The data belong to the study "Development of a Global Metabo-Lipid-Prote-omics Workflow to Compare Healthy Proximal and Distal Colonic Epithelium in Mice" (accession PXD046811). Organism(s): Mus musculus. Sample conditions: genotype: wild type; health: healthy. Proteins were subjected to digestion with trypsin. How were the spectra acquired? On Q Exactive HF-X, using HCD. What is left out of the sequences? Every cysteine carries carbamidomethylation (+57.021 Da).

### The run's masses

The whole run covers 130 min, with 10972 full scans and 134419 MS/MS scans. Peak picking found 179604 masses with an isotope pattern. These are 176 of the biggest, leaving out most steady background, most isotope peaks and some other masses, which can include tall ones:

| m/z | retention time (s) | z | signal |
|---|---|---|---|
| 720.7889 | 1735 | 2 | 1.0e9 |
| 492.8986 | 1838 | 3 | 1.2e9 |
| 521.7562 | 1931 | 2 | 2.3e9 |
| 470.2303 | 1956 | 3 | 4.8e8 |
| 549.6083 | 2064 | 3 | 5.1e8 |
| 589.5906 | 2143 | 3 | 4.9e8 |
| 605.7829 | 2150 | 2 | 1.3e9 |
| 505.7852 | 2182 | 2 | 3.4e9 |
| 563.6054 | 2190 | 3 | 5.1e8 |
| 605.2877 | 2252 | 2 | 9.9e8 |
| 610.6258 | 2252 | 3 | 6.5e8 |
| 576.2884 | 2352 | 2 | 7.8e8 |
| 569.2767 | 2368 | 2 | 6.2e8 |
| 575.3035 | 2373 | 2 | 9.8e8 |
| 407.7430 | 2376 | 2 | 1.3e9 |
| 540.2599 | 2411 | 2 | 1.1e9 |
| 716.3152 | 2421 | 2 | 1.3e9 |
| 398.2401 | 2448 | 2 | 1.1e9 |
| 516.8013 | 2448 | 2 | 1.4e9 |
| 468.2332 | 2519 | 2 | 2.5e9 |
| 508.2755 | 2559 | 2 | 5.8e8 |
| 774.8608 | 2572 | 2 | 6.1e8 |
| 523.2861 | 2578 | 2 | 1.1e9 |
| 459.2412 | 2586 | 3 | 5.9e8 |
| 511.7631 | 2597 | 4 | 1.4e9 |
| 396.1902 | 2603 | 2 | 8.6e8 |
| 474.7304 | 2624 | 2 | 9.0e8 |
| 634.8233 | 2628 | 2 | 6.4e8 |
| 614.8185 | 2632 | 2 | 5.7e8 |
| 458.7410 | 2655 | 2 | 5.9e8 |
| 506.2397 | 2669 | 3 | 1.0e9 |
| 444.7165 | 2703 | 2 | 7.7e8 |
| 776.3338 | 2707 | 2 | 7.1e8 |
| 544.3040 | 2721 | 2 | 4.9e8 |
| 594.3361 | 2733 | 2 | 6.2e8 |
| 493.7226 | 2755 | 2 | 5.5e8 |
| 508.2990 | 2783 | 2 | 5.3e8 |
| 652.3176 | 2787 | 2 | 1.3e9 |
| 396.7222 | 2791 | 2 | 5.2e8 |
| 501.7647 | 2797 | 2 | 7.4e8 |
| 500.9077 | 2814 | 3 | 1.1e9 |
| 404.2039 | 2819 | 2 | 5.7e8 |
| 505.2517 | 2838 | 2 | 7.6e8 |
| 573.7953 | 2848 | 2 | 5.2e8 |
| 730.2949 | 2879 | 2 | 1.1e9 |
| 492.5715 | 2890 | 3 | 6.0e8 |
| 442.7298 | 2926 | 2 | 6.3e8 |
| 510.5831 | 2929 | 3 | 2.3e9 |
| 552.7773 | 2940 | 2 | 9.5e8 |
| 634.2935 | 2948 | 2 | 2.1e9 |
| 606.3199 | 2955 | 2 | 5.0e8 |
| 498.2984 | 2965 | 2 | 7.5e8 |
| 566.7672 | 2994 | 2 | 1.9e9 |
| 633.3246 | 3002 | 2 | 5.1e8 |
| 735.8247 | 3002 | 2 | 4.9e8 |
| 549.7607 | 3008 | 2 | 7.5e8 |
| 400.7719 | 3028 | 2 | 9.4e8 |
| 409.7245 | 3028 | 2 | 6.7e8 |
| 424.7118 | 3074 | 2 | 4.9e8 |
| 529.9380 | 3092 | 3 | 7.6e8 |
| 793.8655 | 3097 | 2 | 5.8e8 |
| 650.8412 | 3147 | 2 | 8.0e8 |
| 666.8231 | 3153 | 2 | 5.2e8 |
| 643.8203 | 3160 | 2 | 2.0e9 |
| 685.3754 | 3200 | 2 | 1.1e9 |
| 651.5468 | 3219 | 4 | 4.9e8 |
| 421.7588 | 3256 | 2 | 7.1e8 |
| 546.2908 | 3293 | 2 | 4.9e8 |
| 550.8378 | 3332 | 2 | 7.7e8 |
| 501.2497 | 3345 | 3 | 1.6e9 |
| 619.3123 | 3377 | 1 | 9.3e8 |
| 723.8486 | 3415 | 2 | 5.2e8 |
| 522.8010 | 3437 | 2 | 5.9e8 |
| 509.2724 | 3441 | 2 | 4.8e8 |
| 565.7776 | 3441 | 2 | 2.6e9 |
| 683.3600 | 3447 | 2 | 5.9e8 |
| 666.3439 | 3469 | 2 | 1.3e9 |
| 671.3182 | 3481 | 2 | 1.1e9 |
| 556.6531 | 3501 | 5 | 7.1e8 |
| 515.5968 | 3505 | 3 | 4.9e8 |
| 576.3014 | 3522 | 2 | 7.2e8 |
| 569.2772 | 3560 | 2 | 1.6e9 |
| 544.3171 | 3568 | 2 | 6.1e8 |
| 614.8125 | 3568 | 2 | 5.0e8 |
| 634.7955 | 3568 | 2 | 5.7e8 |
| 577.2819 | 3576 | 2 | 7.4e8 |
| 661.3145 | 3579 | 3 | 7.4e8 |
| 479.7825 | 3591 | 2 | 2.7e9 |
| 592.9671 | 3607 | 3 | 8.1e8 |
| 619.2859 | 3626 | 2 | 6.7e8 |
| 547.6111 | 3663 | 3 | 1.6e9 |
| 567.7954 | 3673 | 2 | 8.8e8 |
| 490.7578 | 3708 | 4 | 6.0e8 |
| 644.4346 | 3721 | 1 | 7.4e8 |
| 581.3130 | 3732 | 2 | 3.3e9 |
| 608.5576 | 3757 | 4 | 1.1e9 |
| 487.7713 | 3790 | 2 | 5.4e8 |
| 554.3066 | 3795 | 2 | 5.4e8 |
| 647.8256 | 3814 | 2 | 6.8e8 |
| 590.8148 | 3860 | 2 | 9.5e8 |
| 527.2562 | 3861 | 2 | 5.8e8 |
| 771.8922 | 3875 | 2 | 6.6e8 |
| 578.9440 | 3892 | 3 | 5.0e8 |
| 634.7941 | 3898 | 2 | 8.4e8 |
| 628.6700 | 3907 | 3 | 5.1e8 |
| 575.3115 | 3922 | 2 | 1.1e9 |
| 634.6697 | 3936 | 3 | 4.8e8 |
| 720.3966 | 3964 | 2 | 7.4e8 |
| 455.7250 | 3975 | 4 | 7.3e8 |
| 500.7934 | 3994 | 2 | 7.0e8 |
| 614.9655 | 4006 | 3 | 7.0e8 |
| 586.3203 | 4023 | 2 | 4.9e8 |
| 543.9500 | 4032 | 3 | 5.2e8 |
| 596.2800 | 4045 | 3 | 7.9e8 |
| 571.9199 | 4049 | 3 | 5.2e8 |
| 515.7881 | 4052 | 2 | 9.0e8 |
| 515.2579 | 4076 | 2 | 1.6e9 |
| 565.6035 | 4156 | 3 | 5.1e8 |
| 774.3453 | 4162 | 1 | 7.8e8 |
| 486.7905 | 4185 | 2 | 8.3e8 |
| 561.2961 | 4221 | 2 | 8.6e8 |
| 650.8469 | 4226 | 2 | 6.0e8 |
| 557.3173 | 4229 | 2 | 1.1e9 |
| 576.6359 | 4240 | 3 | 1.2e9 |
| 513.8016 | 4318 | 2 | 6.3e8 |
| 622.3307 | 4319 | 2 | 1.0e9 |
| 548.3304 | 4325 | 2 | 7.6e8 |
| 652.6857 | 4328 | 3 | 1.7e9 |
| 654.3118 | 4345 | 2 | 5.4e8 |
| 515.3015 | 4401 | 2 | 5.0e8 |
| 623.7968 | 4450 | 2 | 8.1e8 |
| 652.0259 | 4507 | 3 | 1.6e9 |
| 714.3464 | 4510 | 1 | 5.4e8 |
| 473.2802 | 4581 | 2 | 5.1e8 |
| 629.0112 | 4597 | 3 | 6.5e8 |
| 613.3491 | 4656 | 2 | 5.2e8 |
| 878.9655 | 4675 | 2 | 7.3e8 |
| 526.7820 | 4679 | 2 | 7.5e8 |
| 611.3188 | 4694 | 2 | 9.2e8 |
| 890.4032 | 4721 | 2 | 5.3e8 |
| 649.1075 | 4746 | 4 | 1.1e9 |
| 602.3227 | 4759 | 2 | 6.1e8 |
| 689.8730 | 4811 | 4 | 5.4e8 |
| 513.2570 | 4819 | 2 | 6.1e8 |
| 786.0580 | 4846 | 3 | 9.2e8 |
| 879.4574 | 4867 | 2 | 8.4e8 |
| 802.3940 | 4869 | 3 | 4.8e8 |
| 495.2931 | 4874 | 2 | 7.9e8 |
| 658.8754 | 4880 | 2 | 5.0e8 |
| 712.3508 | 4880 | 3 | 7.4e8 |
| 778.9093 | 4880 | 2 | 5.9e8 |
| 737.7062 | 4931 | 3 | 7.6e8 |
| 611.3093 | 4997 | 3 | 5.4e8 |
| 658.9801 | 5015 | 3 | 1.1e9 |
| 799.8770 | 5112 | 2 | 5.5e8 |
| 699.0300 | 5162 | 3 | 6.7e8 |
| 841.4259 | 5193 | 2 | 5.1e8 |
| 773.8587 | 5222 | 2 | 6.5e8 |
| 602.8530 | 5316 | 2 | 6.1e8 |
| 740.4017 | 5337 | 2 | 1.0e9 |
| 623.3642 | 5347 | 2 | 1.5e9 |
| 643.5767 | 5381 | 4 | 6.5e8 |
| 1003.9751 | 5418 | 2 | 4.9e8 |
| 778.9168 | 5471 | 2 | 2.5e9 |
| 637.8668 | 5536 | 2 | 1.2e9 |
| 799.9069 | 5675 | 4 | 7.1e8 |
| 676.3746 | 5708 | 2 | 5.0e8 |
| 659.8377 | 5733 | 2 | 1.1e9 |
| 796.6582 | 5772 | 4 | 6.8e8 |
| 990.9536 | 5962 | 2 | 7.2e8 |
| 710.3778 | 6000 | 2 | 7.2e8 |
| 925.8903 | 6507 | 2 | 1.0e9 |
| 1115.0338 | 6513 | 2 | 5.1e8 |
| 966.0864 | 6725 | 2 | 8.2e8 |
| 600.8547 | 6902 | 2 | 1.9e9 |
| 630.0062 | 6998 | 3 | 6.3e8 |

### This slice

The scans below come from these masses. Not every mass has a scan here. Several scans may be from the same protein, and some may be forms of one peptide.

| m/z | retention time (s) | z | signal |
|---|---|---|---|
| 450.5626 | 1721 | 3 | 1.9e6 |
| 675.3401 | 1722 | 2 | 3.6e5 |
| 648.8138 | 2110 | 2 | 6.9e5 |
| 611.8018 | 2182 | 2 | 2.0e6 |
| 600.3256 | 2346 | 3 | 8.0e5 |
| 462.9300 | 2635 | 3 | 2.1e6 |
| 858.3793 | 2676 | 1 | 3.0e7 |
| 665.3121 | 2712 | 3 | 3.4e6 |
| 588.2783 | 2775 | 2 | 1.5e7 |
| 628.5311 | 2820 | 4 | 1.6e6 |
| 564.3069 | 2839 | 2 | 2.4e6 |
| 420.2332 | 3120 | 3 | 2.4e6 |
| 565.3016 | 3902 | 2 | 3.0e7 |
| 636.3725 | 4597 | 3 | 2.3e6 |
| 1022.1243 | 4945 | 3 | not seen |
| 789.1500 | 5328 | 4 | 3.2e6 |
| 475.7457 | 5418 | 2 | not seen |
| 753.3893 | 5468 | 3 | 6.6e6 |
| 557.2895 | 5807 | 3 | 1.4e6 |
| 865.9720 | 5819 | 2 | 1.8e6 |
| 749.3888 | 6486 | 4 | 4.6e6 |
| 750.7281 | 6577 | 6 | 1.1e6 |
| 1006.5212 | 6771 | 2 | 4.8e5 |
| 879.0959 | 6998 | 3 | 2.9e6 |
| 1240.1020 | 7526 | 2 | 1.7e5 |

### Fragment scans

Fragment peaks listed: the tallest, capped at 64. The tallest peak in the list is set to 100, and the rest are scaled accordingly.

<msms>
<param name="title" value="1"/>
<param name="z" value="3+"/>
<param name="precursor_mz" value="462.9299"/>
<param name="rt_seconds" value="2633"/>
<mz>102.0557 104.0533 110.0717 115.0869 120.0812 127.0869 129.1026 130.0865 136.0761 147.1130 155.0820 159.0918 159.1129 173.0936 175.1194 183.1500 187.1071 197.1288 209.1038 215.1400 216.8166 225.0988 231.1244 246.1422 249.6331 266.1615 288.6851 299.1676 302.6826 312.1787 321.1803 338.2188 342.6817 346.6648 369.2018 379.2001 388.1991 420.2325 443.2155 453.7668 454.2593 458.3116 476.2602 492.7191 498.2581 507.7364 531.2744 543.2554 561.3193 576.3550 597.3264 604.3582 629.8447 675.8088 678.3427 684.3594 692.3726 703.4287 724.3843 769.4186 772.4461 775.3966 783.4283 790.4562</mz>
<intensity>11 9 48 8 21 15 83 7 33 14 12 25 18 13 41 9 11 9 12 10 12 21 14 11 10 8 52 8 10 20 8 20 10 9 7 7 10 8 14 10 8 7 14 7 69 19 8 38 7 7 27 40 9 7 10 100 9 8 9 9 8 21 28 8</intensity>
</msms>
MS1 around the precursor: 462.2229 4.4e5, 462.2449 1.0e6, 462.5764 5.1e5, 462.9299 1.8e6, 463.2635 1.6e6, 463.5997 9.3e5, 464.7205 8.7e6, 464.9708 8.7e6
Putative peptide: KHAGPIVSVWHR (very high, 99%)
From: Regulation of nuclear pre-mRNA domain-containing protein 1B (Rprd1b, Q9CSU0)
Ion assignments: 110.0717 (immonium H) | 127.0869 (internal GP-CO) | 155.0820 (internal GP) | 159.0918 (immonium W) | 159.1129 (internal VS-CO) | 175.1194 (y1) | 187.1071 (internal VS) | 209.1038 (internal HA) | 246.1422 (b5(2+)) | 249.6331 (y3(2+)) | 266.1615 (b2) | 299.1676 (y4(2+)) | 302.6826 (b6(2+)) | 312.1787 (y2) | 342.6817 (y5(2+)) | 420.2325 (y11(3+)) | 498.2581 (y3) | 561.3193 (y10(2+)) | 597.3264 (y4) | 604.3582 (b6) | 629.8447 (y11(2+)) | 684.3594 (y5) | 703.4287 (b7) | 772.4461 (b8-H2O) | 783.4283 (y6) | 790.4562 (b8)

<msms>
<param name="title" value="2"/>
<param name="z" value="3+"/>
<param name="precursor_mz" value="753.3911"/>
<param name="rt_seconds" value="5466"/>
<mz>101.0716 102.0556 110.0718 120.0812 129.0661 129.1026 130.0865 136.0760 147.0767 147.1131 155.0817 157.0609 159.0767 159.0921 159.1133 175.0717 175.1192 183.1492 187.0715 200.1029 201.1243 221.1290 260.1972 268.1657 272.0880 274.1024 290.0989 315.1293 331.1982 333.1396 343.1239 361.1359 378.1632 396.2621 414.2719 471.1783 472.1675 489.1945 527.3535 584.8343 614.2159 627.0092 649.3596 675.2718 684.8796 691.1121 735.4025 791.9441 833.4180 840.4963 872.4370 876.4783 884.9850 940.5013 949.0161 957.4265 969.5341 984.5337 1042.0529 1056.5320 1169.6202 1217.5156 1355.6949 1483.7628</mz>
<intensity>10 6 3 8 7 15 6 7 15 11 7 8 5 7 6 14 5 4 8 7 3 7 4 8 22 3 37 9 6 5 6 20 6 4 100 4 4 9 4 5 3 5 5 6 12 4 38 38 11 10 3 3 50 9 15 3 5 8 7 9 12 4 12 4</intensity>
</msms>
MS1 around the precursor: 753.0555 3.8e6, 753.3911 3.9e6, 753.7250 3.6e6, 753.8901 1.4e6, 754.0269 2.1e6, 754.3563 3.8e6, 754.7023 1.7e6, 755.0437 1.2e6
Putative peptide: none found

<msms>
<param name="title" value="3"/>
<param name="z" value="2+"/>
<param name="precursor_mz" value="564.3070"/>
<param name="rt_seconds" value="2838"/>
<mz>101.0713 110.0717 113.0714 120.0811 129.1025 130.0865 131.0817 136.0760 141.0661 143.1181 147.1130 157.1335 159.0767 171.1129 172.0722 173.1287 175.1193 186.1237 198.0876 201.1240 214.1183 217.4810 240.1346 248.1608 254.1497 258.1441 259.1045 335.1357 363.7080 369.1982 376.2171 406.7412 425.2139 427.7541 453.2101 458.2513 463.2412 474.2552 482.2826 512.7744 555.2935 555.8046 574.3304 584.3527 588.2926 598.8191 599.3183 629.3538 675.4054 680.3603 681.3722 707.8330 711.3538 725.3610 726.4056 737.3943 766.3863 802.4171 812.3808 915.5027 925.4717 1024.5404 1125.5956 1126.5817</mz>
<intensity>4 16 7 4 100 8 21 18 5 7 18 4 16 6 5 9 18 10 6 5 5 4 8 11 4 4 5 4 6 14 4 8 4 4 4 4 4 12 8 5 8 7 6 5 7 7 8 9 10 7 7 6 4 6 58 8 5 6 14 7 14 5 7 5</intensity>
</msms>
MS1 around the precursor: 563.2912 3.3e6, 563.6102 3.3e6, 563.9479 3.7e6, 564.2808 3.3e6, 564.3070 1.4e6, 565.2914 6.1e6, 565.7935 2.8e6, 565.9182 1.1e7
Putative peptide: SDLHSVLTQK (high, 90%)
From: Autophagy-related protein 16-1 (Atg16l1, Q8C0J2)
Ion assignments: 101.0713 (immonium Q) | 110.0717 (immonium H) | 129.1025 (y1-H2O) | 130.0865 (y1-NH3) | 147.1130 (y1) | 258.1441 (y2-NH3) | 376.2171 (y3) | 425.2139 (a4) | 453.2101 (b4) | 675.4054 (y6)
Apparently also in the isolation window: ASGNYATVISHNPETK (3+, m/z 563.61): 159.0767 (b2) | 248.1608 (y2) | 474.2552 (y4) | 725.3610 (y6) | 925.4717 (y8) | 1024.5404 (y9) | 1125.5956 (y10)

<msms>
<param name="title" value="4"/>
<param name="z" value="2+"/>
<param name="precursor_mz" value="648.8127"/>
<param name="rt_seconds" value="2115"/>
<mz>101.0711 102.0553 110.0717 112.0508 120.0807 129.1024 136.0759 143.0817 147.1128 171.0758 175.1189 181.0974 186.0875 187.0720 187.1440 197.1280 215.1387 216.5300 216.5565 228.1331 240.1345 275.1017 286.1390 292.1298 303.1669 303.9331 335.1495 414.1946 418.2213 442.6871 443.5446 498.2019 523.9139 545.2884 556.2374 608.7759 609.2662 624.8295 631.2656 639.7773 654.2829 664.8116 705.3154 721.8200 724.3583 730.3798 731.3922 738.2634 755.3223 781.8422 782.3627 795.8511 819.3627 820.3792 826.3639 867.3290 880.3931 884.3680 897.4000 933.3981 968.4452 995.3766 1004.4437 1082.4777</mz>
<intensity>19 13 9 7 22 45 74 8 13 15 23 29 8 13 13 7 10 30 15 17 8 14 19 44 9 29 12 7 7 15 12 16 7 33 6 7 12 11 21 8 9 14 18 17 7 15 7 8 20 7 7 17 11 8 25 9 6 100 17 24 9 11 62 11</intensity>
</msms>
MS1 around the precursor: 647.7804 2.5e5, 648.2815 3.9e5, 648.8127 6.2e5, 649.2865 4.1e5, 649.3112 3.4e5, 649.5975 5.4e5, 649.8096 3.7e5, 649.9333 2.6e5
Putative peptide: LTNAAATSGDGYR (very high, 99%)
From: Prolyl 3-hydroxylase 1 (P3h1, Q3V1T4)
Ion assignments: 136.0759 (immonium Y) | 175.1189 (y1) | 187.1440 (a2) | 197.1280 (b2-H2O) | 215.1387 (b2) | 654.2829 (y6) | 730.3798 (b8) | 755.3223 (y7) | 826.3639 (y8) | 880.3931 (y9-NH3) | 897.4000 (y9) | 968.4452 (y10) | 1082.4777 (y11)

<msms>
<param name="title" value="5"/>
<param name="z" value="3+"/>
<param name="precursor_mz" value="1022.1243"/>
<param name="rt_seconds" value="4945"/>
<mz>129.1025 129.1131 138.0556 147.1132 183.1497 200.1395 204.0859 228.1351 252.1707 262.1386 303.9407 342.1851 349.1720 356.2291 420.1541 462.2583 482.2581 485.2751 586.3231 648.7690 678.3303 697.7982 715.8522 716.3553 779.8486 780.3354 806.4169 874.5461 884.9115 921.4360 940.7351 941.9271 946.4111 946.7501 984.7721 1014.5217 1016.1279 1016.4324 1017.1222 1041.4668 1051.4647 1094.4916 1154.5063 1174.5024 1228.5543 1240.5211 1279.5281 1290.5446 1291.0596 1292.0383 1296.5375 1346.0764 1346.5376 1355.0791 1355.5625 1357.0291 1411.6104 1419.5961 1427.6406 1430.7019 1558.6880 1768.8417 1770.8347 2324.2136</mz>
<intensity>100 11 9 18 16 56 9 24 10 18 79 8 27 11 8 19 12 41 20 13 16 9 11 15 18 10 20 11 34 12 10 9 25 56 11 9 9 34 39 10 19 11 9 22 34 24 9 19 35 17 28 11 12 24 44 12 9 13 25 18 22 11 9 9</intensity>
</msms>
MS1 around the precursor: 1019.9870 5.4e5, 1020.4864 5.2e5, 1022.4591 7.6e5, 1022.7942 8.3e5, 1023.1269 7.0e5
Putative peptide: NLKETMCSSMNPIMAQCFDKSELSDK (very high, 99%)
From: Unconventional myosin-Ic (Myo1c, Q9WTI7)
Ion assignments: 129.1025 (y1-H2O) | 147.1132 (y1) | 200.1395 (a2) | 228.1351 (b2) | 262.1386 (y2) | 342.1851 (internal PIM) | 349.1720 (y3) | 356.2291 (b3) | 420.1541 (internal SSMN) | 462.2583 (y4) | 485.2751 (b4) | 586.3231 (b5) | 648.7690 (b11(2+)) | 678.3303 (y6) | 779.8486 (y13(2+)) | 806.4169 (y7) | 884.9115 (y15(2+)) | 921.4360 (y8) | 941.9271 (y16(2+)) | 946.4111 (b8-H2O) | 1016.1279 (prec-H2O(3+)) | 1016.4324 (prec-NH3(3+)) | 1051.4647 (b9) | 1094.4916 (y19(2+)) | 1174.5024 (y20(2+)) | 1228.5543 (y10) | 1279.5281 (b11-NH3) | 1290.5446 (y22(2+)) | 1296.5375 (b11) | 1346.0764 (y23-H2O(2+)) | 1346.5376 (y23-NH3(2+)) | 1355.0791 (y23(2+)) | 1427.6406 (y12) | 1558.6880 (y13) | 1768.8417 (y15)

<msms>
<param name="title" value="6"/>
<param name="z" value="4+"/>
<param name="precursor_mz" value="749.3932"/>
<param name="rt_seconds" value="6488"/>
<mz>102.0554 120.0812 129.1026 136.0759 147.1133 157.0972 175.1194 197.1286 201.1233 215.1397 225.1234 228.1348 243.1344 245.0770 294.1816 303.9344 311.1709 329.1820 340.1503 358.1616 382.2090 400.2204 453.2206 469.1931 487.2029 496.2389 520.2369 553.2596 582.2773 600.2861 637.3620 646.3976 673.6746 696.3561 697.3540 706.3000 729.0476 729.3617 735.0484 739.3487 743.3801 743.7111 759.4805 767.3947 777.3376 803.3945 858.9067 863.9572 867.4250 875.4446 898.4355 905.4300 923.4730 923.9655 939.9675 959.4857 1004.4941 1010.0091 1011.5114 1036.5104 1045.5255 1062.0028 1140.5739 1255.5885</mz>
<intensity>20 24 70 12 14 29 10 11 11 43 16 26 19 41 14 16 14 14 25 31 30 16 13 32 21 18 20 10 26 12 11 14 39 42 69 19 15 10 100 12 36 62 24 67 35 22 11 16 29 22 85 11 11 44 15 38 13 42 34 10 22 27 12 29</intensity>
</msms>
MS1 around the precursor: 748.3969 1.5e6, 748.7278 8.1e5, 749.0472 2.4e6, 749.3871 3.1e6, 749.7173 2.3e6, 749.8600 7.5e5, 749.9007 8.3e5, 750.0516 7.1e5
Putative peptide: FKGIISILDEECLRPGEATDLTFLEK (high, 90%)
From: Unconventional myosin-Ic (Myo1c, Q9WTI7)
Ion assignments: 102.0554 (immonium E) | 120.0812 (immonium F) | 129.1026 (y1-H2O) | 147.1133 (y1) | 637.3620 (y5) | 646.3976 (b6) | 759.4805 (b7) | 875.4446 (y15(2+)) | 939.9675 (y16(2+)) | 1004.4941 (y17(2+)) | 1062.0028 (y18(2+))
Apparently also in the isolation window: ELDELMASLSDFK (2+, m/z 749.36): 243.1344 (b2) | 294.1816 (y2) | 358.1616 (b3) | 487.2029 (b4) | 496.2389 (y4) | 600.2861 (b5) | 696.3561 (y6) | 767.3947 (y7) | 898.4355 (y8) | 1255.5885 (y11)

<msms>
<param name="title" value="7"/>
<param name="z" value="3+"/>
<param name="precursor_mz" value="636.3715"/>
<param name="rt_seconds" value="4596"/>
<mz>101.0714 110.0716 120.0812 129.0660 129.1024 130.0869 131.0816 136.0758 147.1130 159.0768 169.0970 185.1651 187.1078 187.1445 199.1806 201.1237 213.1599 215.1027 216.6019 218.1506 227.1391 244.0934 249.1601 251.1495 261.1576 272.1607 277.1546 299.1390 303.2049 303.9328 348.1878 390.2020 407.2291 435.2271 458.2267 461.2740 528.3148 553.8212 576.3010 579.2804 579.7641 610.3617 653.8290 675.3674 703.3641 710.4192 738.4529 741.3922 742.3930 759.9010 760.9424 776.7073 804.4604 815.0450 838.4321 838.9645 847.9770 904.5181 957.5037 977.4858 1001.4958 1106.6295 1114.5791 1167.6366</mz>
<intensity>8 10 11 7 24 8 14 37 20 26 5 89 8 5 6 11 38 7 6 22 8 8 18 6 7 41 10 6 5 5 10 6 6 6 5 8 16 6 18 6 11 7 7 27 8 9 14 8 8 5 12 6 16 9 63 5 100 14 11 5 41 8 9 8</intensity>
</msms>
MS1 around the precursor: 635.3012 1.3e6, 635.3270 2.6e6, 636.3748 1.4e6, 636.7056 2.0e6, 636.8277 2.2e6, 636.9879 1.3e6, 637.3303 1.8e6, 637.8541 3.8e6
Putative peptide: VLSSTTVLPRDPLPQGVK (very high, 99%)
From: Paralemmin-1 (Palm, Q9Z0P4)
Ion assignments: 101.0714 (immonium Q) | 129.1024 (y1-H2O) | 130.0869 (y1-NH3) | 147.1130 (y1) | 185.1651 (a2) | 213.1599 (b2) | 303.2049 (y3) | 528.3148 (y5) | 553.8212 (y10(2+)) | 610.3617 (y11(2+)) | 710.4192 (y13(2+)) | 738.4529 (y7) | 760.9424 (y14(2+)) | 804.4604 (y15(2+)) | 838.9645 (y16-H2O(2+)) | 847.9770 (y16(2+)) | 904.5181 (y17(2+)) | 1106.6295 (y10)
Apparently also in the isolation window: SALYYVDLSGGK (2+, m/z 636.83): 159.0768 (b2) | 261.1576 (y3) | 272.1607 (b3) | 348.1878 (y4) | 435.2271 (b4) | 461.2740 (y5) | 576.3010 (y6) | 675.3674 (y7) | 838.4321 (y8) | 1001.4958 (y9) | 1114.5791 (y10)

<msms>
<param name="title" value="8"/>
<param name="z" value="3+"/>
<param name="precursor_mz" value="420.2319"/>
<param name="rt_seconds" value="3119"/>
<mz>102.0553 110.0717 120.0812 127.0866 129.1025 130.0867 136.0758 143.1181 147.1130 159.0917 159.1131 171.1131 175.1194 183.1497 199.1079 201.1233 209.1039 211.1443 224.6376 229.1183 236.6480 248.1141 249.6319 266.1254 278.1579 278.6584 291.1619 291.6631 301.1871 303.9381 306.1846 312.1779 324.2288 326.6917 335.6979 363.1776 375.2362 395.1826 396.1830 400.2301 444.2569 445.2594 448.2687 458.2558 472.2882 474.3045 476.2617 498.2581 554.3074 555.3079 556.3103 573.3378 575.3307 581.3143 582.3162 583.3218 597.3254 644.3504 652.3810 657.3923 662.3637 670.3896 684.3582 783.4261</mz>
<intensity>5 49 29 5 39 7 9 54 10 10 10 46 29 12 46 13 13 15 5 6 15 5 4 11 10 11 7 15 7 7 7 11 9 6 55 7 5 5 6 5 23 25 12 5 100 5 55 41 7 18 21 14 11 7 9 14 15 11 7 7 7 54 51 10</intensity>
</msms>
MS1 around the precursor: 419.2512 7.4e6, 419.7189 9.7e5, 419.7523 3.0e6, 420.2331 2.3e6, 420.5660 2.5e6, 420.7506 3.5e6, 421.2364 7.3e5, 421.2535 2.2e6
Compared with scan 1, this peptide measures about 128.09 Da lighter. Shared peaks include scan 1's y1, y2, y3, y3(2+), y4, y5 and y6. Moved by the same mass: that scan's b6 to 476.2617 (b5 here), b7 to 575.3307 (b6 here), b8 to 662.3637 (b7 here).
Putative peptide: HAGPIVSVWHR (very high, 99%)
From: Regulation of nuclear pre-mRNA domain-containing protein 1B (Rprd1b, Q9CSU0)
Ion assignments: 110.0717 (immonium H) | 159.0917 (immonium W) | 175.1194 (y1) | 209.1039 (b2) | 248.1141 (b3-H2O) | 249.6319 (y3(2+)) | 266.1254 (b3) | 312.1779 (y2) | 363.1776 (b4) | 448.2687 (a5) | 458.2558 (b5-H2O) | 476.2617 (b5) | 498.2581 (y3) | 575.3307 (b6) | 597.3254 (y4) | 644.3504 (b7-H2O) | 662.3637 (b7) | 684.3582 (y5) | 783.4261 (y6)

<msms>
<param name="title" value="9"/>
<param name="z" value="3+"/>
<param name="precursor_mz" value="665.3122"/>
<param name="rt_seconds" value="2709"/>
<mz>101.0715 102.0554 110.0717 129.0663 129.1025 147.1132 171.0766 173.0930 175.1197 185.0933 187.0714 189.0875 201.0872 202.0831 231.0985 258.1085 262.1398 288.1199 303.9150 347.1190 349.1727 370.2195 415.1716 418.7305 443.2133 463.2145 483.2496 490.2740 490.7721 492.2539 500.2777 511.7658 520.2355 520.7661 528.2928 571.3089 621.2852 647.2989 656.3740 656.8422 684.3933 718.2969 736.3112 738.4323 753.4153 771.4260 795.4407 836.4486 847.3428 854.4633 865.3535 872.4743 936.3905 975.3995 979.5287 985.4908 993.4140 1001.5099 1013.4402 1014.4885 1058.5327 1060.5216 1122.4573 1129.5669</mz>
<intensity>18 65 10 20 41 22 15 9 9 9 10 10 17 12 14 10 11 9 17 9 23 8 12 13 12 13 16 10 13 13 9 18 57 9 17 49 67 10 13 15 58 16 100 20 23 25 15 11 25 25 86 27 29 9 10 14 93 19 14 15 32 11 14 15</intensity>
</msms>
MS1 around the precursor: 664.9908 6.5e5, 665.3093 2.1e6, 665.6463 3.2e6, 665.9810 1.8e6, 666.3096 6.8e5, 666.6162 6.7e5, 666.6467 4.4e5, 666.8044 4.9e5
Putative peptide: KLEEALSTEGAEDTGNSDK (very high, 99%)
From: Protein phosphatase 1G (Ppm1g, Q61074)
Ion assignments: 101.0715 (internal GA-CO) | 102.0554 (immonium E) | 129.0663 (internal GA) | 129.1025 (y1-H2O) | 147.1132 (y1) | 171.0766 (internal ST-H2O) | 173.0930 (internal EA-CO) | 187.0714 (internal EG) | 189.0875 (internal ST) | 201.0872 (internal EA) | 202.0831 (internal NS) | 231.0985 (internal TE) | 258.1085 (internal EGA) | 262.1398 (y2) | 288.1199 (internal TEG) | 349.1727 (y3) | 443.2133 (internal LEEA) | 463.2145 (y4) | 483.2496 (b4-NH3) | 492.2539 (b9-H2O(2+)) | 500.2777 (b4) | 520.2355 (y5) | 520.7661 (b10-H2O(2+)) | 571.3089 (b5) | 621.2852 (y6) | 684.3933 (b6) | 718.2969 (y7-H2O) | 736.3112 (y7) | 753.4153 (b7-H2O) | 771.4260 (b7) | 847.3428 (y8-H2O) | 854.4633 (b8-H2O) | 865.3535 (y8) | 872.4743 (b8) | 936.3905 (y9) | 975.3995 (y10-H2O) | 993.4140 (y10) | 1001.5099 (b9) | 1058.5327 (b10) | 1122.4573 (y11) | 1129.5669 (b11)

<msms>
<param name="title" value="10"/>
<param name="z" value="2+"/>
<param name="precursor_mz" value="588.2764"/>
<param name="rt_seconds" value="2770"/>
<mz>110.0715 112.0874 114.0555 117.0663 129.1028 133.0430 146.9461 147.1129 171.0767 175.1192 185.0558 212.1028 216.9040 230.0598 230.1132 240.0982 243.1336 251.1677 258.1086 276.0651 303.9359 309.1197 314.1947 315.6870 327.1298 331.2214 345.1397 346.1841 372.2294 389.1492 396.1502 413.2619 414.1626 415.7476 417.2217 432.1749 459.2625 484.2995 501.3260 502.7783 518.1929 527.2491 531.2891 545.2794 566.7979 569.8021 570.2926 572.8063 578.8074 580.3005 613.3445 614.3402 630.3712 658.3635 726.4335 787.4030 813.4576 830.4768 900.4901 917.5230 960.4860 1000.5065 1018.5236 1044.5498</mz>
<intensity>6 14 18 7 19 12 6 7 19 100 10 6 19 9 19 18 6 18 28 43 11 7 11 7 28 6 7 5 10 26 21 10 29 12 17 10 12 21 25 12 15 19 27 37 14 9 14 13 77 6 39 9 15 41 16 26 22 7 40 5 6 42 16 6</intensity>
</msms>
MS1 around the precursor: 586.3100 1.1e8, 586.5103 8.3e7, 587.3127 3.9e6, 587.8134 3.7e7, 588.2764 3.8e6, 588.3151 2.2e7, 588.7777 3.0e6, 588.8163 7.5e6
Putative peptide: CDLEIQANGR (very high, 99%)
From: Protein-glutamine gamma-glutamyltransferase 2 (Tgm2, P21981)
Ion assignments: 112.0874 (immonium R-NH3) | 133.0430 (a1) | 175.1192 (y1) | 276.0651 (b2) | 346.1841 (y3) | 389.1492 (b3) | 417.2217 (y4) | 518.1929 (b4) | 545.2794 (y5) | 658.3635 (y6) | 787.4030 (y7) | 900.4901 (y8)

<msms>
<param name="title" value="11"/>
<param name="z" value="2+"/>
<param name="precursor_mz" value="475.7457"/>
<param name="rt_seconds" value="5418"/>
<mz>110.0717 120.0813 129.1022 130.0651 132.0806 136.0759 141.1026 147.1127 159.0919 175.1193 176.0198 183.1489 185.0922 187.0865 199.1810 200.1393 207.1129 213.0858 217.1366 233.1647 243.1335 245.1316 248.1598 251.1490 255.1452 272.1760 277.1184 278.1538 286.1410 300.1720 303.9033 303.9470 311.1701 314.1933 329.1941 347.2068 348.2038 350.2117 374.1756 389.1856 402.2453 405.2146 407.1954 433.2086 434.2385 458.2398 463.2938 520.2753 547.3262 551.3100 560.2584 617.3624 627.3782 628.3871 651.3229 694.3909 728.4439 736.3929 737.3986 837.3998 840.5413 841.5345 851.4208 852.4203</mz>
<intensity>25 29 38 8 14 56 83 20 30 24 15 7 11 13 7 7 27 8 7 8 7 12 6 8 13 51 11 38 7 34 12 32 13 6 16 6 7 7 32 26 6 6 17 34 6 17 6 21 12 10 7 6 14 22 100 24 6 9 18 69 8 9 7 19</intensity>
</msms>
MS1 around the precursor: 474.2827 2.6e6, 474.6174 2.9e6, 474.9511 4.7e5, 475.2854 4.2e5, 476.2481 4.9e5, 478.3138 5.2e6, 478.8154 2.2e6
Putative peptide: IWMLEMK (very high, 99%)
From: Zinc finger ZZ-type and EF-hand domain-containing protein 1 (Zzef1, Q5SSH7)
Ion assignments: 129.1022 (y1-H2O) | 147.1127 (y1) | 159.0919 (immonium W) | 272.1760 (a2) | 278.1538 (y2) | 300.1720 (b2) | 374.1756 (internal MLE) | 389.1856 (y3-H2O) | 407.1954 (y3) | 520.2753 (y4) | 651.3229 (y5) | 837.3998 (y6)
Apparently also in the isolation window: SGIFLWTK (2+, m/z 476.27): 248.1598 (y2) | 405.2146 (b4) | 434.2385 (y3) | 547.3262 (y4) | 694.3909 (y5)

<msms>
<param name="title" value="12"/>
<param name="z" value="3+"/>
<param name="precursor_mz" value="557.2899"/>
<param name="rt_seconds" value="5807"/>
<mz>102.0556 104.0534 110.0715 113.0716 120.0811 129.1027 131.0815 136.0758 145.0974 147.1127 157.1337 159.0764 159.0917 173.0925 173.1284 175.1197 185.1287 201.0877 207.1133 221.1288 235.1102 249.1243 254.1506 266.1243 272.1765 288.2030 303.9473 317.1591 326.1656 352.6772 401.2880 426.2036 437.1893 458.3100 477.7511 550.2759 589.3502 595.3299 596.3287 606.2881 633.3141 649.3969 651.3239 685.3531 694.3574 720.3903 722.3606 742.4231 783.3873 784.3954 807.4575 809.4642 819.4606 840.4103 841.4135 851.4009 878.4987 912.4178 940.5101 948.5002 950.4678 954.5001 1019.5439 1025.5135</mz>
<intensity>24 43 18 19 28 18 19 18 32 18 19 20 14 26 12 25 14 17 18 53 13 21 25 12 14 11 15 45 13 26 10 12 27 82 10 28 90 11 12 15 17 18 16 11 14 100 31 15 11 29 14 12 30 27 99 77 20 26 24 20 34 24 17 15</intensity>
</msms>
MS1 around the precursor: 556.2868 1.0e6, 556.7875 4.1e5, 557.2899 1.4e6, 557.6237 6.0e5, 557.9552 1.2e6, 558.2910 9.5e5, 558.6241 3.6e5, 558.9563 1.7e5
Putative peptide: HQGNITAEVMMGILR (very high, 99%)
From: Secernin-2 (Scrn2, Q8VCA8)
Ion assignments: 102.0556 (immonium E) | 104.0534 (immonium M) | 110.0715 (immonium H) | 145.0974 (internal TA-CO) | 173.0925 (internal TA) | 175.1197 (y1) | 201.0877 (internal AE) | 266.1243 (b2) | 288.2030 (y2) | 317.1591 (b6-H2O(2+)) | 326.1656 (b6(2+)) | 352.6772 (b7-H2O(2+)) | 401.2880 (y3) | 426.2036 (b8(2+)) | 437.1893 (b4) | 458.3100 (y4) | 550.2759 (b5) | 589.3502 (y5) | 633.3141 (b6-H2O) | 651.3239 (b6) | 694.3574 (y13-NH3(2+)) | 720.3903 (y6) | 722.3606 (b7) | 819.4606 (y7) | 851.4009 (b8) | 948.5002 (y8) | 950.4678 (b9) | 1019.5439 (y9)

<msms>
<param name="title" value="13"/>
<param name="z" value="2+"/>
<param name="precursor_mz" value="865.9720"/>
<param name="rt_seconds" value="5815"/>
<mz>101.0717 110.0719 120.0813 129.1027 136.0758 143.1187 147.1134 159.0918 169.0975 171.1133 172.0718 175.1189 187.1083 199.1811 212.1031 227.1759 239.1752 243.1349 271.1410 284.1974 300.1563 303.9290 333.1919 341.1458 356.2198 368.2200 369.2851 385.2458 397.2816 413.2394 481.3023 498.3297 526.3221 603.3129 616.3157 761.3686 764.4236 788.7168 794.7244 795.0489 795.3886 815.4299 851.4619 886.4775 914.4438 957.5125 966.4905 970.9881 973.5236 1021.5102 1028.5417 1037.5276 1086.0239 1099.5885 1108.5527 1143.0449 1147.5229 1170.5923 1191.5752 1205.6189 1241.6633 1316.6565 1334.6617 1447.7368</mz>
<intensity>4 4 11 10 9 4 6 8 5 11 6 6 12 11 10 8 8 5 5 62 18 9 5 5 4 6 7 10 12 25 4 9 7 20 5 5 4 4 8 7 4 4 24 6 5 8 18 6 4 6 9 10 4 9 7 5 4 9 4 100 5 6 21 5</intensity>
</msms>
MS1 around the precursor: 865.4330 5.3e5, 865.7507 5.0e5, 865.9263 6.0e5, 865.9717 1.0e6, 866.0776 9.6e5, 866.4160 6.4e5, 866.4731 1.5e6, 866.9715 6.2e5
Putative peptide: GLLIEPAAN[+0.9840]SYLLAER (very high, 99%)
From: Protein-glutamine gamma-glutamyltransferase 2 (Tgm2, P21981)
Ion assignments: 136.0758 (immonium Y) | 143.1187 (a2) | 169.0975 (internal PA) | 171.1133 (b2) | 175.1189 (y1) | 199.1811 (internal LL-CO) | 227.1759 (internal LL) | 243.1349 (internal IE) | 284.1974 (b3) | 356.2198 (internal LIE) | 369.2851 (a4) | 397.2816 (b4) | 498.3297 (a5) | 526.3221 (b5) | 603.3129 (y11(2+)) | 764.4236 (y6) | 851.4619 (y7) | 966.4905 (y8) | 1037.5276 (y9) | 1205.6189 (y11) | 1316.6565 (y12-H2O) | 1334.6617 (y12) | 1447.7368 (y13)

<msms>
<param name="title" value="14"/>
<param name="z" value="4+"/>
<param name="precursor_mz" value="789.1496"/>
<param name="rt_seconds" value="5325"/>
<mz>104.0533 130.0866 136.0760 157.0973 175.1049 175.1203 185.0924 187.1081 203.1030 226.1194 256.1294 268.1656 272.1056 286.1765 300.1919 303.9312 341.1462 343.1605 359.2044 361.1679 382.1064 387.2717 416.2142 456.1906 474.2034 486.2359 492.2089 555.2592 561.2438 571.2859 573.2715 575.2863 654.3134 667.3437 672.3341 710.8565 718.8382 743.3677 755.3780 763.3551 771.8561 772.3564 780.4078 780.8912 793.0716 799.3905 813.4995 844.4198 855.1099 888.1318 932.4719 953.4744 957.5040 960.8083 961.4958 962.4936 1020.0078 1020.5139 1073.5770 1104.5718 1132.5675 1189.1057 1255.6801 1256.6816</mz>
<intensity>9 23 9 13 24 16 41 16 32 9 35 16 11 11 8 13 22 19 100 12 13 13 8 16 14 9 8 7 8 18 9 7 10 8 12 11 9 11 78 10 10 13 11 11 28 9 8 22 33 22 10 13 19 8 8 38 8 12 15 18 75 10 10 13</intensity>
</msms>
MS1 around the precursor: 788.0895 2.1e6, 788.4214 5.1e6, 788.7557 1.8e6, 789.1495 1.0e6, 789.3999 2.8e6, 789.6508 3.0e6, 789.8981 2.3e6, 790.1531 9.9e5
Putative peptide: TTASMVSVLPQDPTKPCVHFLTATPDPSR (very high, 99%)
From: Secernin-2 (Scrn2, Q8VCA8)
Ion assignments: 104.0533 (immonium M) | 175.1203 (y1) | 185.0924 (b2-H2O) | 187.1081 (internal VS) | 203.1030 (b2) | 226.1194 (internal PQ) | 256.1294 (b3-H2O) | 268.1656 (internal VSV-H2O) | 286.1765 (internal VSV) | 300.1919 (internal SVL) | 341.1462 (internal PQD) | 343.1605 (b4-H2O) | 359.2044 (y3) | 474.2034 (b5-H2O) | 492.2089 (b5) | 571.2859 (y5) | 573.2715 (b6-H2O) | 667.3437 (internal PQDPTK) | 672.3341 (y6) | 743.3677 (y7) | 755.3780 (y20(3+)) | 793.0716 (y21(3+)) | 799.3905 (y14(2+)) | 844.4198 (y8) | 855.1099 (y23(3+)) | 888.1318 (y24(3+)) | 932.4719 (b26(3+)) | 957.5040 (y9) | 962.4936 (y17(2+)) | 1020.0078 (y18(2+)) | 1020.5139 (y18(2+) M+1) | 1104.5718 (y10) | 1132.5675 (y20(2+)) | 1189.1057 (y21(2+))

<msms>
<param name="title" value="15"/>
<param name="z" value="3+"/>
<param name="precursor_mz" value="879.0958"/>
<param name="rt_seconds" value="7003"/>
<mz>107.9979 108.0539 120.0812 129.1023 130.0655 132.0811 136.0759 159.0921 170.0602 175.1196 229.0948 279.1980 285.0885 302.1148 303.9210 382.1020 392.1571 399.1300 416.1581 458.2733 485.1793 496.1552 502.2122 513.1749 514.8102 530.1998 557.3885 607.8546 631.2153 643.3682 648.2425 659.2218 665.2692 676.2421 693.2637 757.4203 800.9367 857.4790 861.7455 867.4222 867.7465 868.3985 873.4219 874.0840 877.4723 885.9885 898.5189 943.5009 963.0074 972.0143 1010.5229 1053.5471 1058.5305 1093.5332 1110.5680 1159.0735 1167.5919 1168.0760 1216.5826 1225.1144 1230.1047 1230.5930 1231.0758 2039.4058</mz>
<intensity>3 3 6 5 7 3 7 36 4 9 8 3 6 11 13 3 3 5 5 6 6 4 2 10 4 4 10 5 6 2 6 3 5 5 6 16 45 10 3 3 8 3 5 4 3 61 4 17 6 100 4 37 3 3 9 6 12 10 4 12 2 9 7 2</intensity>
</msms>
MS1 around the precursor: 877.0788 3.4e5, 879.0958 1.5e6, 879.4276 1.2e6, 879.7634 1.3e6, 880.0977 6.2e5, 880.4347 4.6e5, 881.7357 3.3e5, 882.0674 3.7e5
Putative peptide: WDNNYGDGISPMAWIGSVDILRR (very high, 99%)
From: Protein-glutamine gamma-glutamyltransferase 2 (Tgm2, P21981)
Ion assignments: 136.0759 (immonium Y) | 159.0921 (immonium W) | 175.1196 (y1) | 229.0948 (internal NN) | 279.1980 (y4(2+)) | 302.1148 (b2) | 392.1571 (internal NNY) | 399.1300 (b3-NH3) | 416.1581 (b3) | 458.2733 (y8(2+)) | 513.1749 (b4-NH3) | 514.8102 (y9(2+)) | 530.1998 (b4) | 557.3885 (y4) | 607.8546 (y10(2+)) | 643.3682 (y11(2+)) | 665.2692 (a5) | 676.2421 (b5-NH3) | 693.2637 (b5) | 757.4203 (y13(2+)) | 800.9367 (y14(2+)) | 857.4790 (y15(2+)) | 873.4219 (prec-NH3(3+)) | 877.4723 (y16-NH3(2+)) | 885.9885 (y16(2+)) | 898.5189 (y8-NH3) | 943.5009 (y17(2+)) | 963.0074 (y18-H2O(2+)) | 972.0143 (y18(2+)) | 1053.5471 (y19(2+)) | 1110.5680 (y20(2+)) | 1159.0735 (y21-NH3(2+)) | 1167.5919 (y21(2+)) | 1216.5826 (y22-NH3(2+)) | 1231.0758 (b22(2+))

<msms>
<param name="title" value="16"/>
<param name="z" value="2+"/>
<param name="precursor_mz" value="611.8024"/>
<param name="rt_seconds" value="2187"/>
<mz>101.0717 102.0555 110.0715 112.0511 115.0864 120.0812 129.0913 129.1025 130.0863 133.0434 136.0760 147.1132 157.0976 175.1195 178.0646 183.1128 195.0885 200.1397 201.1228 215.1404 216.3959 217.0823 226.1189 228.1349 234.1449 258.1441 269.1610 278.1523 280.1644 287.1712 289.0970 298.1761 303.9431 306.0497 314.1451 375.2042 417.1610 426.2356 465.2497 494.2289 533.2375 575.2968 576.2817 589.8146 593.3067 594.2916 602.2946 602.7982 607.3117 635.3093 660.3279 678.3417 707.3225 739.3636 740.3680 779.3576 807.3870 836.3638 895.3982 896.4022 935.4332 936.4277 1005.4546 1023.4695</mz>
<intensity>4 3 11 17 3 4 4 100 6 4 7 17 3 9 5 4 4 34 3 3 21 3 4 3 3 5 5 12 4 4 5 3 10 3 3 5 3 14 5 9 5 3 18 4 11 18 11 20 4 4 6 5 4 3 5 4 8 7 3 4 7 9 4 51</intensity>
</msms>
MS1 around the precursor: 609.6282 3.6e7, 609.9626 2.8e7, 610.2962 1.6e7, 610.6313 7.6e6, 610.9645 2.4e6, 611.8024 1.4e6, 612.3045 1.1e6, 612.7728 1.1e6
Putative peptide: AKSEEALSEMK (very high, 99%)
From: Ankycorbin (Rai14, Q9EP71)
Ion assignments: 102.0555 (immonium E) | 129.1025 (y1-H2O) | 130.0863 (y1-NH3) | 147.1132 (y1) | 183.1128 (b2-NH3) | 200.1397 (b2) | 269.1610 (b3-H2O) | 278.1523 (y2) | 287.1712 (b3) | 417.1610 (internal SEEA) | 494.2289 (y4) | 576.2817 (y10(2+)) | 602.7982 (prec-H2O(2+)) | 607.3117 (y5) | 660.3279 (y6-H2O) | 678.3417 (y6) | 807.3870 (y7) | 936.4277 (y8) | 1005.4546 (y9-H2O) | 1023.4695 (y9)

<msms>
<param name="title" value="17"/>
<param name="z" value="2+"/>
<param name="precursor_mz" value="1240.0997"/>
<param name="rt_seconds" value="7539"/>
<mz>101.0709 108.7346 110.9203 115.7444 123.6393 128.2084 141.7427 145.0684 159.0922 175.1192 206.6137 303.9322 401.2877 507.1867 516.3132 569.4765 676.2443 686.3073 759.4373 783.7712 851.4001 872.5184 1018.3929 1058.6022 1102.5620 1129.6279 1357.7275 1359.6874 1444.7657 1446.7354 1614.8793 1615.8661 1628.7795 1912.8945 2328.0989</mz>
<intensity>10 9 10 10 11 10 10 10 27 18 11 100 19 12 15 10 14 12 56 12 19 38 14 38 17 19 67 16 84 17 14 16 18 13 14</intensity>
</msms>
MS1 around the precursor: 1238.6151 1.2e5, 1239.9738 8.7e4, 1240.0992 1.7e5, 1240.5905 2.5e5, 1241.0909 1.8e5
Putative peptide: WDNNYGDGISPMAWIGSVDILR (high, 90%)
From: Protein-glutamine gamma-glutamyltransferase 2 (Tgm2, P21981)
Ion assignments: 159.0922 (immonium W) | 175.1192 (y1) | 401.2877 (y3) | 507.1867 (internal DNNY) | 516.3132 (y4) | 676.2443 (b5-NH3) | 759.4373 (y7) | 872.5184 (y8) | 1018.3929 (b9-NH3) | 1058.6022 (y9) | 1129.6279 (y10) | 1357.7275 (y12) | 1444.7657 (y13) | 1614.8793 (y15)

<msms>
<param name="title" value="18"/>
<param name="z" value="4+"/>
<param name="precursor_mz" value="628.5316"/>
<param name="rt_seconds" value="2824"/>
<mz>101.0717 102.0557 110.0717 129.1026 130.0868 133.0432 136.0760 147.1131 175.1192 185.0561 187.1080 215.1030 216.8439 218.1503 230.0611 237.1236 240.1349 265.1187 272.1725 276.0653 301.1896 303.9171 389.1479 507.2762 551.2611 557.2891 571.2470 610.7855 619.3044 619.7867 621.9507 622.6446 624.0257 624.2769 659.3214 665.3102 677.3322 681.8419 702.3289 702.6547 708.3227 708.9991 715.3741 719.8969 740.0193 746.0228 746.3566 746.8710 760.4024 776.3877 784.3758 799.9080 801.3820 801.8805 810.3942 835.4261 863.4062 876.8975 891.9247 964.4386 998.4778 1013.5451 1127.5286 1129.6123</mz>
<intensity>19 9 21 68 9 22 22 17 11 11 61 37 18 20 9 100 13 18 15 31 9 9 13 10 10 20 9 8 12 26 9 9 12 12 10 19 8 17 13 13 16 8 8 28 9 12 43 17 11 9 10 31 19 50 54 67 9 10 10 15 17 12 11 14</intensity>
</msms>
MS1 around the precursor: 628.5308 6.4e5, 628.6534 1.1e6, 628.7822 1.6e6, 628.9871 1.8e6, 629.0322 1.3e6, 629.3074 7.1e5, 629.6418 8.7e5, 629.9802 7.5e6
Putative peptide: CDLEIQAN[+0.9840]GRDHHTADLCQEK (high, 85%)
From: Protein-glutamine gamma-glutamyltransferase 2 (Tgm2, P21981)
Ion assignments: 101.0717 (immonium Q) | 102.0557 (immonium E) | 110.0717 (immonium H) | 129.1026 (y1-H2O) | 130.0868 (y1-NH3) | 133.0432 (a1) | 147.1131 (y1) | 276.0653 (b2) | 389.1479 (b3) | 551.2611 (y9(2+)) | 571.2470 (b10-NH3(2+)) | 610.7855 (y10-H2O(2+)) | 619.7867 (y10(2+)) | 624.0257 (prec-H2O(4+)) | 624.2769 (prec-NH3(4+)) | 659.3214 (y5-H2O) | 665.3102 (y17(3+)) | 677.3322 (y5) | 708.3227 (y18(3+)) | 746.0228 (y19(3+)) | 746.3566 (y12-H2O(2+)) | 784.3758 (y20(3+)) | 863.4062 (y7) | 876.8975 (y15(2+)) | 964.4386 (y8)

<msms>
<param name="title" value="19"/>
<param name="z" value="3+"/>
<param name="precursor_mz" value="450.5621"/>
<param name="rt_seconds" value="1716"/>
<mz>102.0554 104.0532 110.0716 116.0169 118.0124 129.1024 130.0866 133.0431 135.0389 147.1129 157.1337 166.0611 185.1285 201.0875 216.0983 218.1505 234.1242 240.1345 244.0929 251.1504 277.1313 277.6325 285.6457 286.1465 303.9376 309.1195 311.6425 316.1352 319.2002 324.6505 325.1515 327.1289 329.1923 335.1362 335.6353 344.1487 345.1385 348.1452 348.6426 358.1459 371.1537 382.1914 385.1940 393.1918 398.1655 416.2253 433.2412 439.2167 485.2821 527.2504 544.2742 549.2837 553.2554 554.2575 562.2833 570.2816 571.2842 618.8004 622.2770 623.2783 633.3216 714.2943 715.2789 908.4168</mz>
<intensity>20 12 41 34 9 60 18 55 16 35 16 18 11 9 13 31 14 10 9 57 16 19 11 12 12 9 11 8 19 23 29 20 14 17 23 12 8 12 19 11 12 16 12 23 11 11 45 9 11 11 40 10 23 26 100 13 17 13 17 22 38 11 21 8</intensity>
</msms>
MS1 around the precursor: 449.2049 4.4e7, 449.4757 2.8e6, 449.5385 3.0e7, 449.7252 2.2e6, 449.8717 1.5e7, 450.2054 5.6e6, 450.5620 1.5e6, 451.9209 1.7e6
Putative peptide: LAEKEETGVAM[+15.9949]R (high, 90%)
From: Protein-glutamine gamma-glutamyltransferase 2 (Tgm2, P21981)
Ion assignments: 102.0554 (immonium E) | 104.0532 (immonium M) | 157.1337 (a2) | 185.1285 (b2) | 329.1923 (y3-CH4SO) | 393.1918 (y3) | 485.2821 (y5-CH4SO) | 549.2837 (y5) | 618.8004 (y11(2+)) | 908.4168 (y8)

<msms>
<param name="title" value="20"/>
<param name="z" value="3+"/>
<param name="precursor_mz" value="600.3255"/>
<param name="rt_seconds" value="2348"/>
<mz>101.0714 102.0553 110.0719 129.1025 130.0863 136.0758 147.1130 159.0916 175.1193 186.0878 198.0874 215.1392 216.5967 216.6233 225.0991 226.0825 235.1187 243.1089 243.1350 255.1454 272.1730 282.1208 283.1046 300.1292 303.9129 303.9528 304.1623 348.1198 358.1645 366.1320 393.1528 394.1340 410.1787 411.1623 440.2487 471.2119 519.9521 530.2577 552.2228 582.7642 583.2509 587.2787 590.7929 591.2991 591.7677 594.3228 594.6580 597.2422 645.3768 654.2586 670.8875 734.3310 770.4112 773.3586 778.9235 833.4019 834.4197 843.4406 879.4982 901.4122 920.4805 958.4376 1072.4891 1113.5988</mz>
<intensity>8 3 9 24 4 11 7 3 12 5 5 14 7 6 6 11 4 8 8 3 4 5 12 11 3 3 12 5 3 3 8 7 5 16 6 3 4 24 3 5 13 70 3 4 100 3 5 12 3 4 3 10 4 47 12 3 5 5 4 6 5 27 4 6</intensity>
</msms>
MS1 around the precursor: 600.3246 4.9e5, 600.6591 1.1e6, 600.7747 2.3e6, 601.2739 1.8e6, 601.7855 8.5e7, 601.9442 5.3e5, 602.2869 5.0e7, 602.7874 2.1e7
Putative peptide: LEDTVKPHPHFLTHK (very high, 99%)
From: Unconventional myosin-Ic (Myo1c, Q9WTI7)
Ion assignments: 102.0553 (immonium E) | 110.0719 (immonium H) | 129.1025 (y1-H2O) | 130.0863 (y1-NH3) | 147.1130 (y1) | 215.1392 (a2) | 243.1350 (b2) | 358.1645 (b3) | 440.2487 (y7(2+)) | 594.3228 (prec-H2O(3+)) | 594.6580 (prec-NH3(3+)) | 645.3768 (y5) | 670.8875 (y11(2+)) | 770.4112 (y13-NH3(2+)) | 778.9235 (y13(2+)) | 843.4406 (y14(2+)) | 879.4982 (y7) | 920.4805 (b8) | 1113.5988 (y9)
Apparently also in the isolation window: QNGQWGPEER (2+, m/z 600.78): 175.1193 (y1) | 243.1089 (b2) | 300.1292 (b3) | 304.1623 (y2) | 530.2577 (y4) | 587.2787 (y5) | 773.3586 (y6) | 958.4376 (y8) | 1072.4891 (y9)

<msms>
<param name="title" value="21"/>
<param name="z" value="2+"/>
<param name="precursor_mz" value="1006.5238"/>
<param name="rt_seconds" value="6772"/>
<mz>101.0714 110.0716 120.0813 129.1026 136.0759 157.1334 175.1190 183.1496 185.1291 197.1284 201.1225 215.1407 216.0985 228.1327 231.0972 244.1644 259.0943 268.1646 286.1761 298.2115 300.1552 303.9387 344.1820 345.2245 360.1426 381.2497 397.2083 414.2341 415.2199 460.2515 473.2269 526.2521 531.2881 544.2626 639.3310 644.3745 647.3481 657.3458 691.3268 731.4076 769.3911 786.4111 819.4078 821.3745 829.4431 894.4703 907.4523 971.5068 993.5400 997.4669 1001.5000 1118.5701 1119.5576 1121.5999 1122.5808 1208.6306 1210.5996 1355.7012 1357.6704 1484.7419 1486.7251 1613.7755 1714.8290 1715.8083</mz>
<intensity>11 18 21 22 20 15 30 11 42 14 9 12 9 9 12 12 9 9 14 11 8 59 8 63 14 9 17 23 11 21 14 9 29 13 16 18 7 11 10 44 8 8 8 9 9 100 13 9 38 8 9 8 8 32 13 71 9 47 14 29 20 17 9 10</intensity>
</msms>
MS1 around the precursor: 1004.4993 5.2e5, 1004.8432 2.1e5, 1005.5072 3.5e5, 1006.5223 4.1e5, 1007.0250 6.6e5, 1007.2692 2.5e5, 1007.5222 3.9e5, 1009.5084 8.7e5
Putative peptide: IALTEEFSQVYSLADGIR (very high, 99%)
From: Zinc finger ZZ-type and EF-hand domain-containing protein 1 (Zzef1, Q5SSH7)
Ion assignments: 101.0714 (immonium Q) | 120.0813 (immonium F) | 136.0759 (immonium Y) | 157.1334 (a2) | 175.1190 (y1) | 185.1291 (b2) | 197.1284 (internal LT-H2O) | 201.1225 (internal SL) | 215.1407 (internal LT) | 216.0985 (internal SQ) | 228.1327 (internal QV) | 231.0972 (internal TE) | 259.0943 (internal EE) | 268.1646 (internal ALT-H2O) | 286.1761 (internal ALT) | 298.2115 (b3) | 300.1552 (internal LAD) | 344.1820 (internal LTE) | 345.2245 (y3) | 360.1426 (internal TEE) | 381.2497 (b4-H2O) | 415.2199 (internal ALTE) | 460.2515 (y4) | 473.2269 (internal LTEE) | 531.2881 (y5) | 639.3310 (b6-H2O) | 644.3745 (y6) | 657.3458 (b6) | 731.4076 (y7) | 786.4111 (b7-H2O) | 894.4703 (y8) | 993.5400 (y9) | 1001.5000 (b9-H2O) | 1118.5701 (b10) | 1121.5999 (y10) | 1208.6306 (y11) | 1355.7012 (y12) | 1484.7419 (y13) | 1613.7755 (y14) | 1714.8290 (y15)

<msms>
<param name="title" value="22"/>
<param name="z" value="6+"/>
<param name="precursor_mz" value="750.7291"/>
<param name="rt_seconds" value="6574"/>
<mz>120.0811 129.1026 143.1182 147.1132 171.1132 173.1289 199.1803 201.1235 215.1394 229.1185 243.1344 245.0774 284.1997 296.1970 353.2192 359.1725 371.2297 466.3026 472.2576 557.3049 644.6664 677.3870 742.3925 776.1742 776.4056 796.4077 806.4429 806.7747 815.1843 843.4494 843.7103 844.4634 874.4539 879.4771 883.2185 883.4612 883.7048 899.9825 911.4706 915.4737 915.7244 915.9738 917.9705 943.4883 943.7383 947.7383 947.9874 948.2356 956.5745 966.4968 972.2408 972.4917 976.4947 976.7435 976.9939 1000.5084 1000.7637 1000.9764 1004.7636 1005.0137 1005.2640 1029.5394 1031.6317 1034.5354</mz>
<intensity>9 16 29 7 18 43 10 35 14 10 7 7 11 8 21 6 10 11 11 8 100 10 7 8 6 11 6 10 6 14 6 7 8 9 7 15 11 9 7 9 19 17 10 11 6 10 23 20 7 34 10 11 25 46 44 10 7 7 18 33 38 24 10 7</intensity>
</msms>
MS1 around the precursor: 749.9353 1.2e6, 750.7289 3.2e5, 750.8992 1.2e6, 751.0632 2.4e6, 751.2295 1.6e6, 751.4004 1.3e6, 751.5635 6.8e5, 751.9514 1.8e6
Putative peptide: GIISILDEECLRPGEATDLTFLEKLEDTVKPHPHFLTHK (low, 60%)
From: Unconventional myosin-Ic (Myo1c, Q9WTI7), if the peptide is right
Ion assignments: 120.0811 (immonium F) | 129.1026 (y1-H2O) | 143.1182 (a2) | 147.1132 (y1) | 171.1132 (b2) | 284.1997 (b3) | 353.2192 (b4-H2O) | 371.2297 (b4) | 466.3026 (b5-H2O) | 557.3049 (y9(2+)) | 806.4429 (y20(3+)) | 806.7747 (y20(3+) M+1) | 843.4494 (y14(2+)) | 879.4771 (y7) | 899.9825 (y15(2+))

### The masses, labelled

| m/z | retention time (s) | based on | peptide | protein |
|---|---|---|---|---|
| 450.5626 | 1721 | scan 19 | LAEKEETGVAM[+15.9949]R | Tgm2 |
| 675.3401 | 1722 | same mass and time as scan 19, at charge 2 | LAEKEETGVAM[+15.9949]R | Tgm2 |
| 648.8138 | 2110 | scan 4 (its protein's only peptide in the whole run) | LTNAAATSGDGYR | P3h1 (rests on one peptide) |
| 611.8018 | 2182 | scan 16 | AKSEEALSEMK | Rai14 |
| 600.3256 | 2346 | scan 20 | LEDTVKPHPHFLTHK | Myo1c |
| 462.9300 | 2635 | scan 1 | KHAGPIVSVWHR | Rprd1b |
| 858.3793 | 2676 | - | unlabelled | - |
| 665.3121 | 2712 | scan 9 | KLEEALSTEGAEDTGNSDK | Ppm1g |
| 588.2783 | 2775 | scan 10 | CDLEIQANGR | Tgm2 |
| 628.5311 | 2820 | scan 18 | CDLEIQAN[+0.9840]GRDHHTADLCQEK | Tgm2 |
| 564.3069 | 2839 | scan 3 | SDLHSVLTQK | Atg16l1 |
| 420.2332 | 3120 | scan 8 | HAGPIVSVWHR | Rprd1b |
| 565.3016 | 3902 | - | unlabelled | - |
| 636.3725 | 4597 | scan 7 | VLSSTTVLPRDPLPQGVK | Palm |
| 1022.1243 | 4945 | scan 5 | NLKETMCSSMNPIMAQCFDKSELSDK | Myo1c |
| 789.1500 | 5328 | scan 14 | TTASMVSVLPQDPTKPCVHFLTATPDPSR | Scrn2 |
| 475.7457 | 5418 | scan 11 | IWMLEMK | Zzef1 |
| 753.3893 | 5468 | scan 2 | unlabelled | - |
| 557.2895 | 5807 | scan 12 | HQGNITAEVMMGILR | Scrn2 |
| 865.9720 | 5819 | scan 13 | GLLIEPAAN[+0.9840]SYLLAER | Tgm2 |
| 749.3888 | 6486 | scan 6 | FKGIISILDEECLRPGEATDLTFLEK | Myo1c |
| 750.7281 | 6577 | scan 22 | GIISILDEECLRPGEATDLTFLEKLEDTVKPHPHFLTHK (uncertain) | Myo1c, if the peptide is right |
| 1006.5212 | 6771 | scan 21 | IALTEEFSQVYSLADGIR | Zzef1 |
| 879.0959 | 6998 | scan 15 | WDNNYGDGISPMAWIGSVDILRR | Tgm2 |
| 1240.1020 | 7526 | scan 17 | WDNNYGDGISPMAWIGSVDILR | Tgm2 |

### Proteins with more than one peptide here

- Scans 1 and 8: 2 peptides of Regulation of nuclear pre-mRNA domain-containing protein 1B (Rprd1b, Q9CSU0). These scans cover residues 35-46 of its 326 residues.
- Scans 5, 6 and 20: 3 peptides of Unconventional myosin-Ic (Myo1c, Q9WTI7). These scans cover residues 487-527 and 569-594 of its 1063 residues. Scan 22 may belong here too.
- Scans 10, 13, 15, 17, 18 and 19: 6 peptides of Protein-glutamine gamma-glutamyltransferase 2 (Tgm2, P21981). These scans cover residues 10-30, 241-263, 465-476 and 564-579 of its 686 residues.
- Scans 11 and 21: 2 peptides of Zinc finger ZZ-type and EF-hand domain-containing protein 1 (Zzef1, Q5SSH7). These scans cover residues 1365-1389 of its 2924 residues.
- Scans 12 and 14: 2 peptides of Secernin-2 (Scrn2, Q8VCA8). These scans cover residues 256-270 and 285-313 of its 425 residues.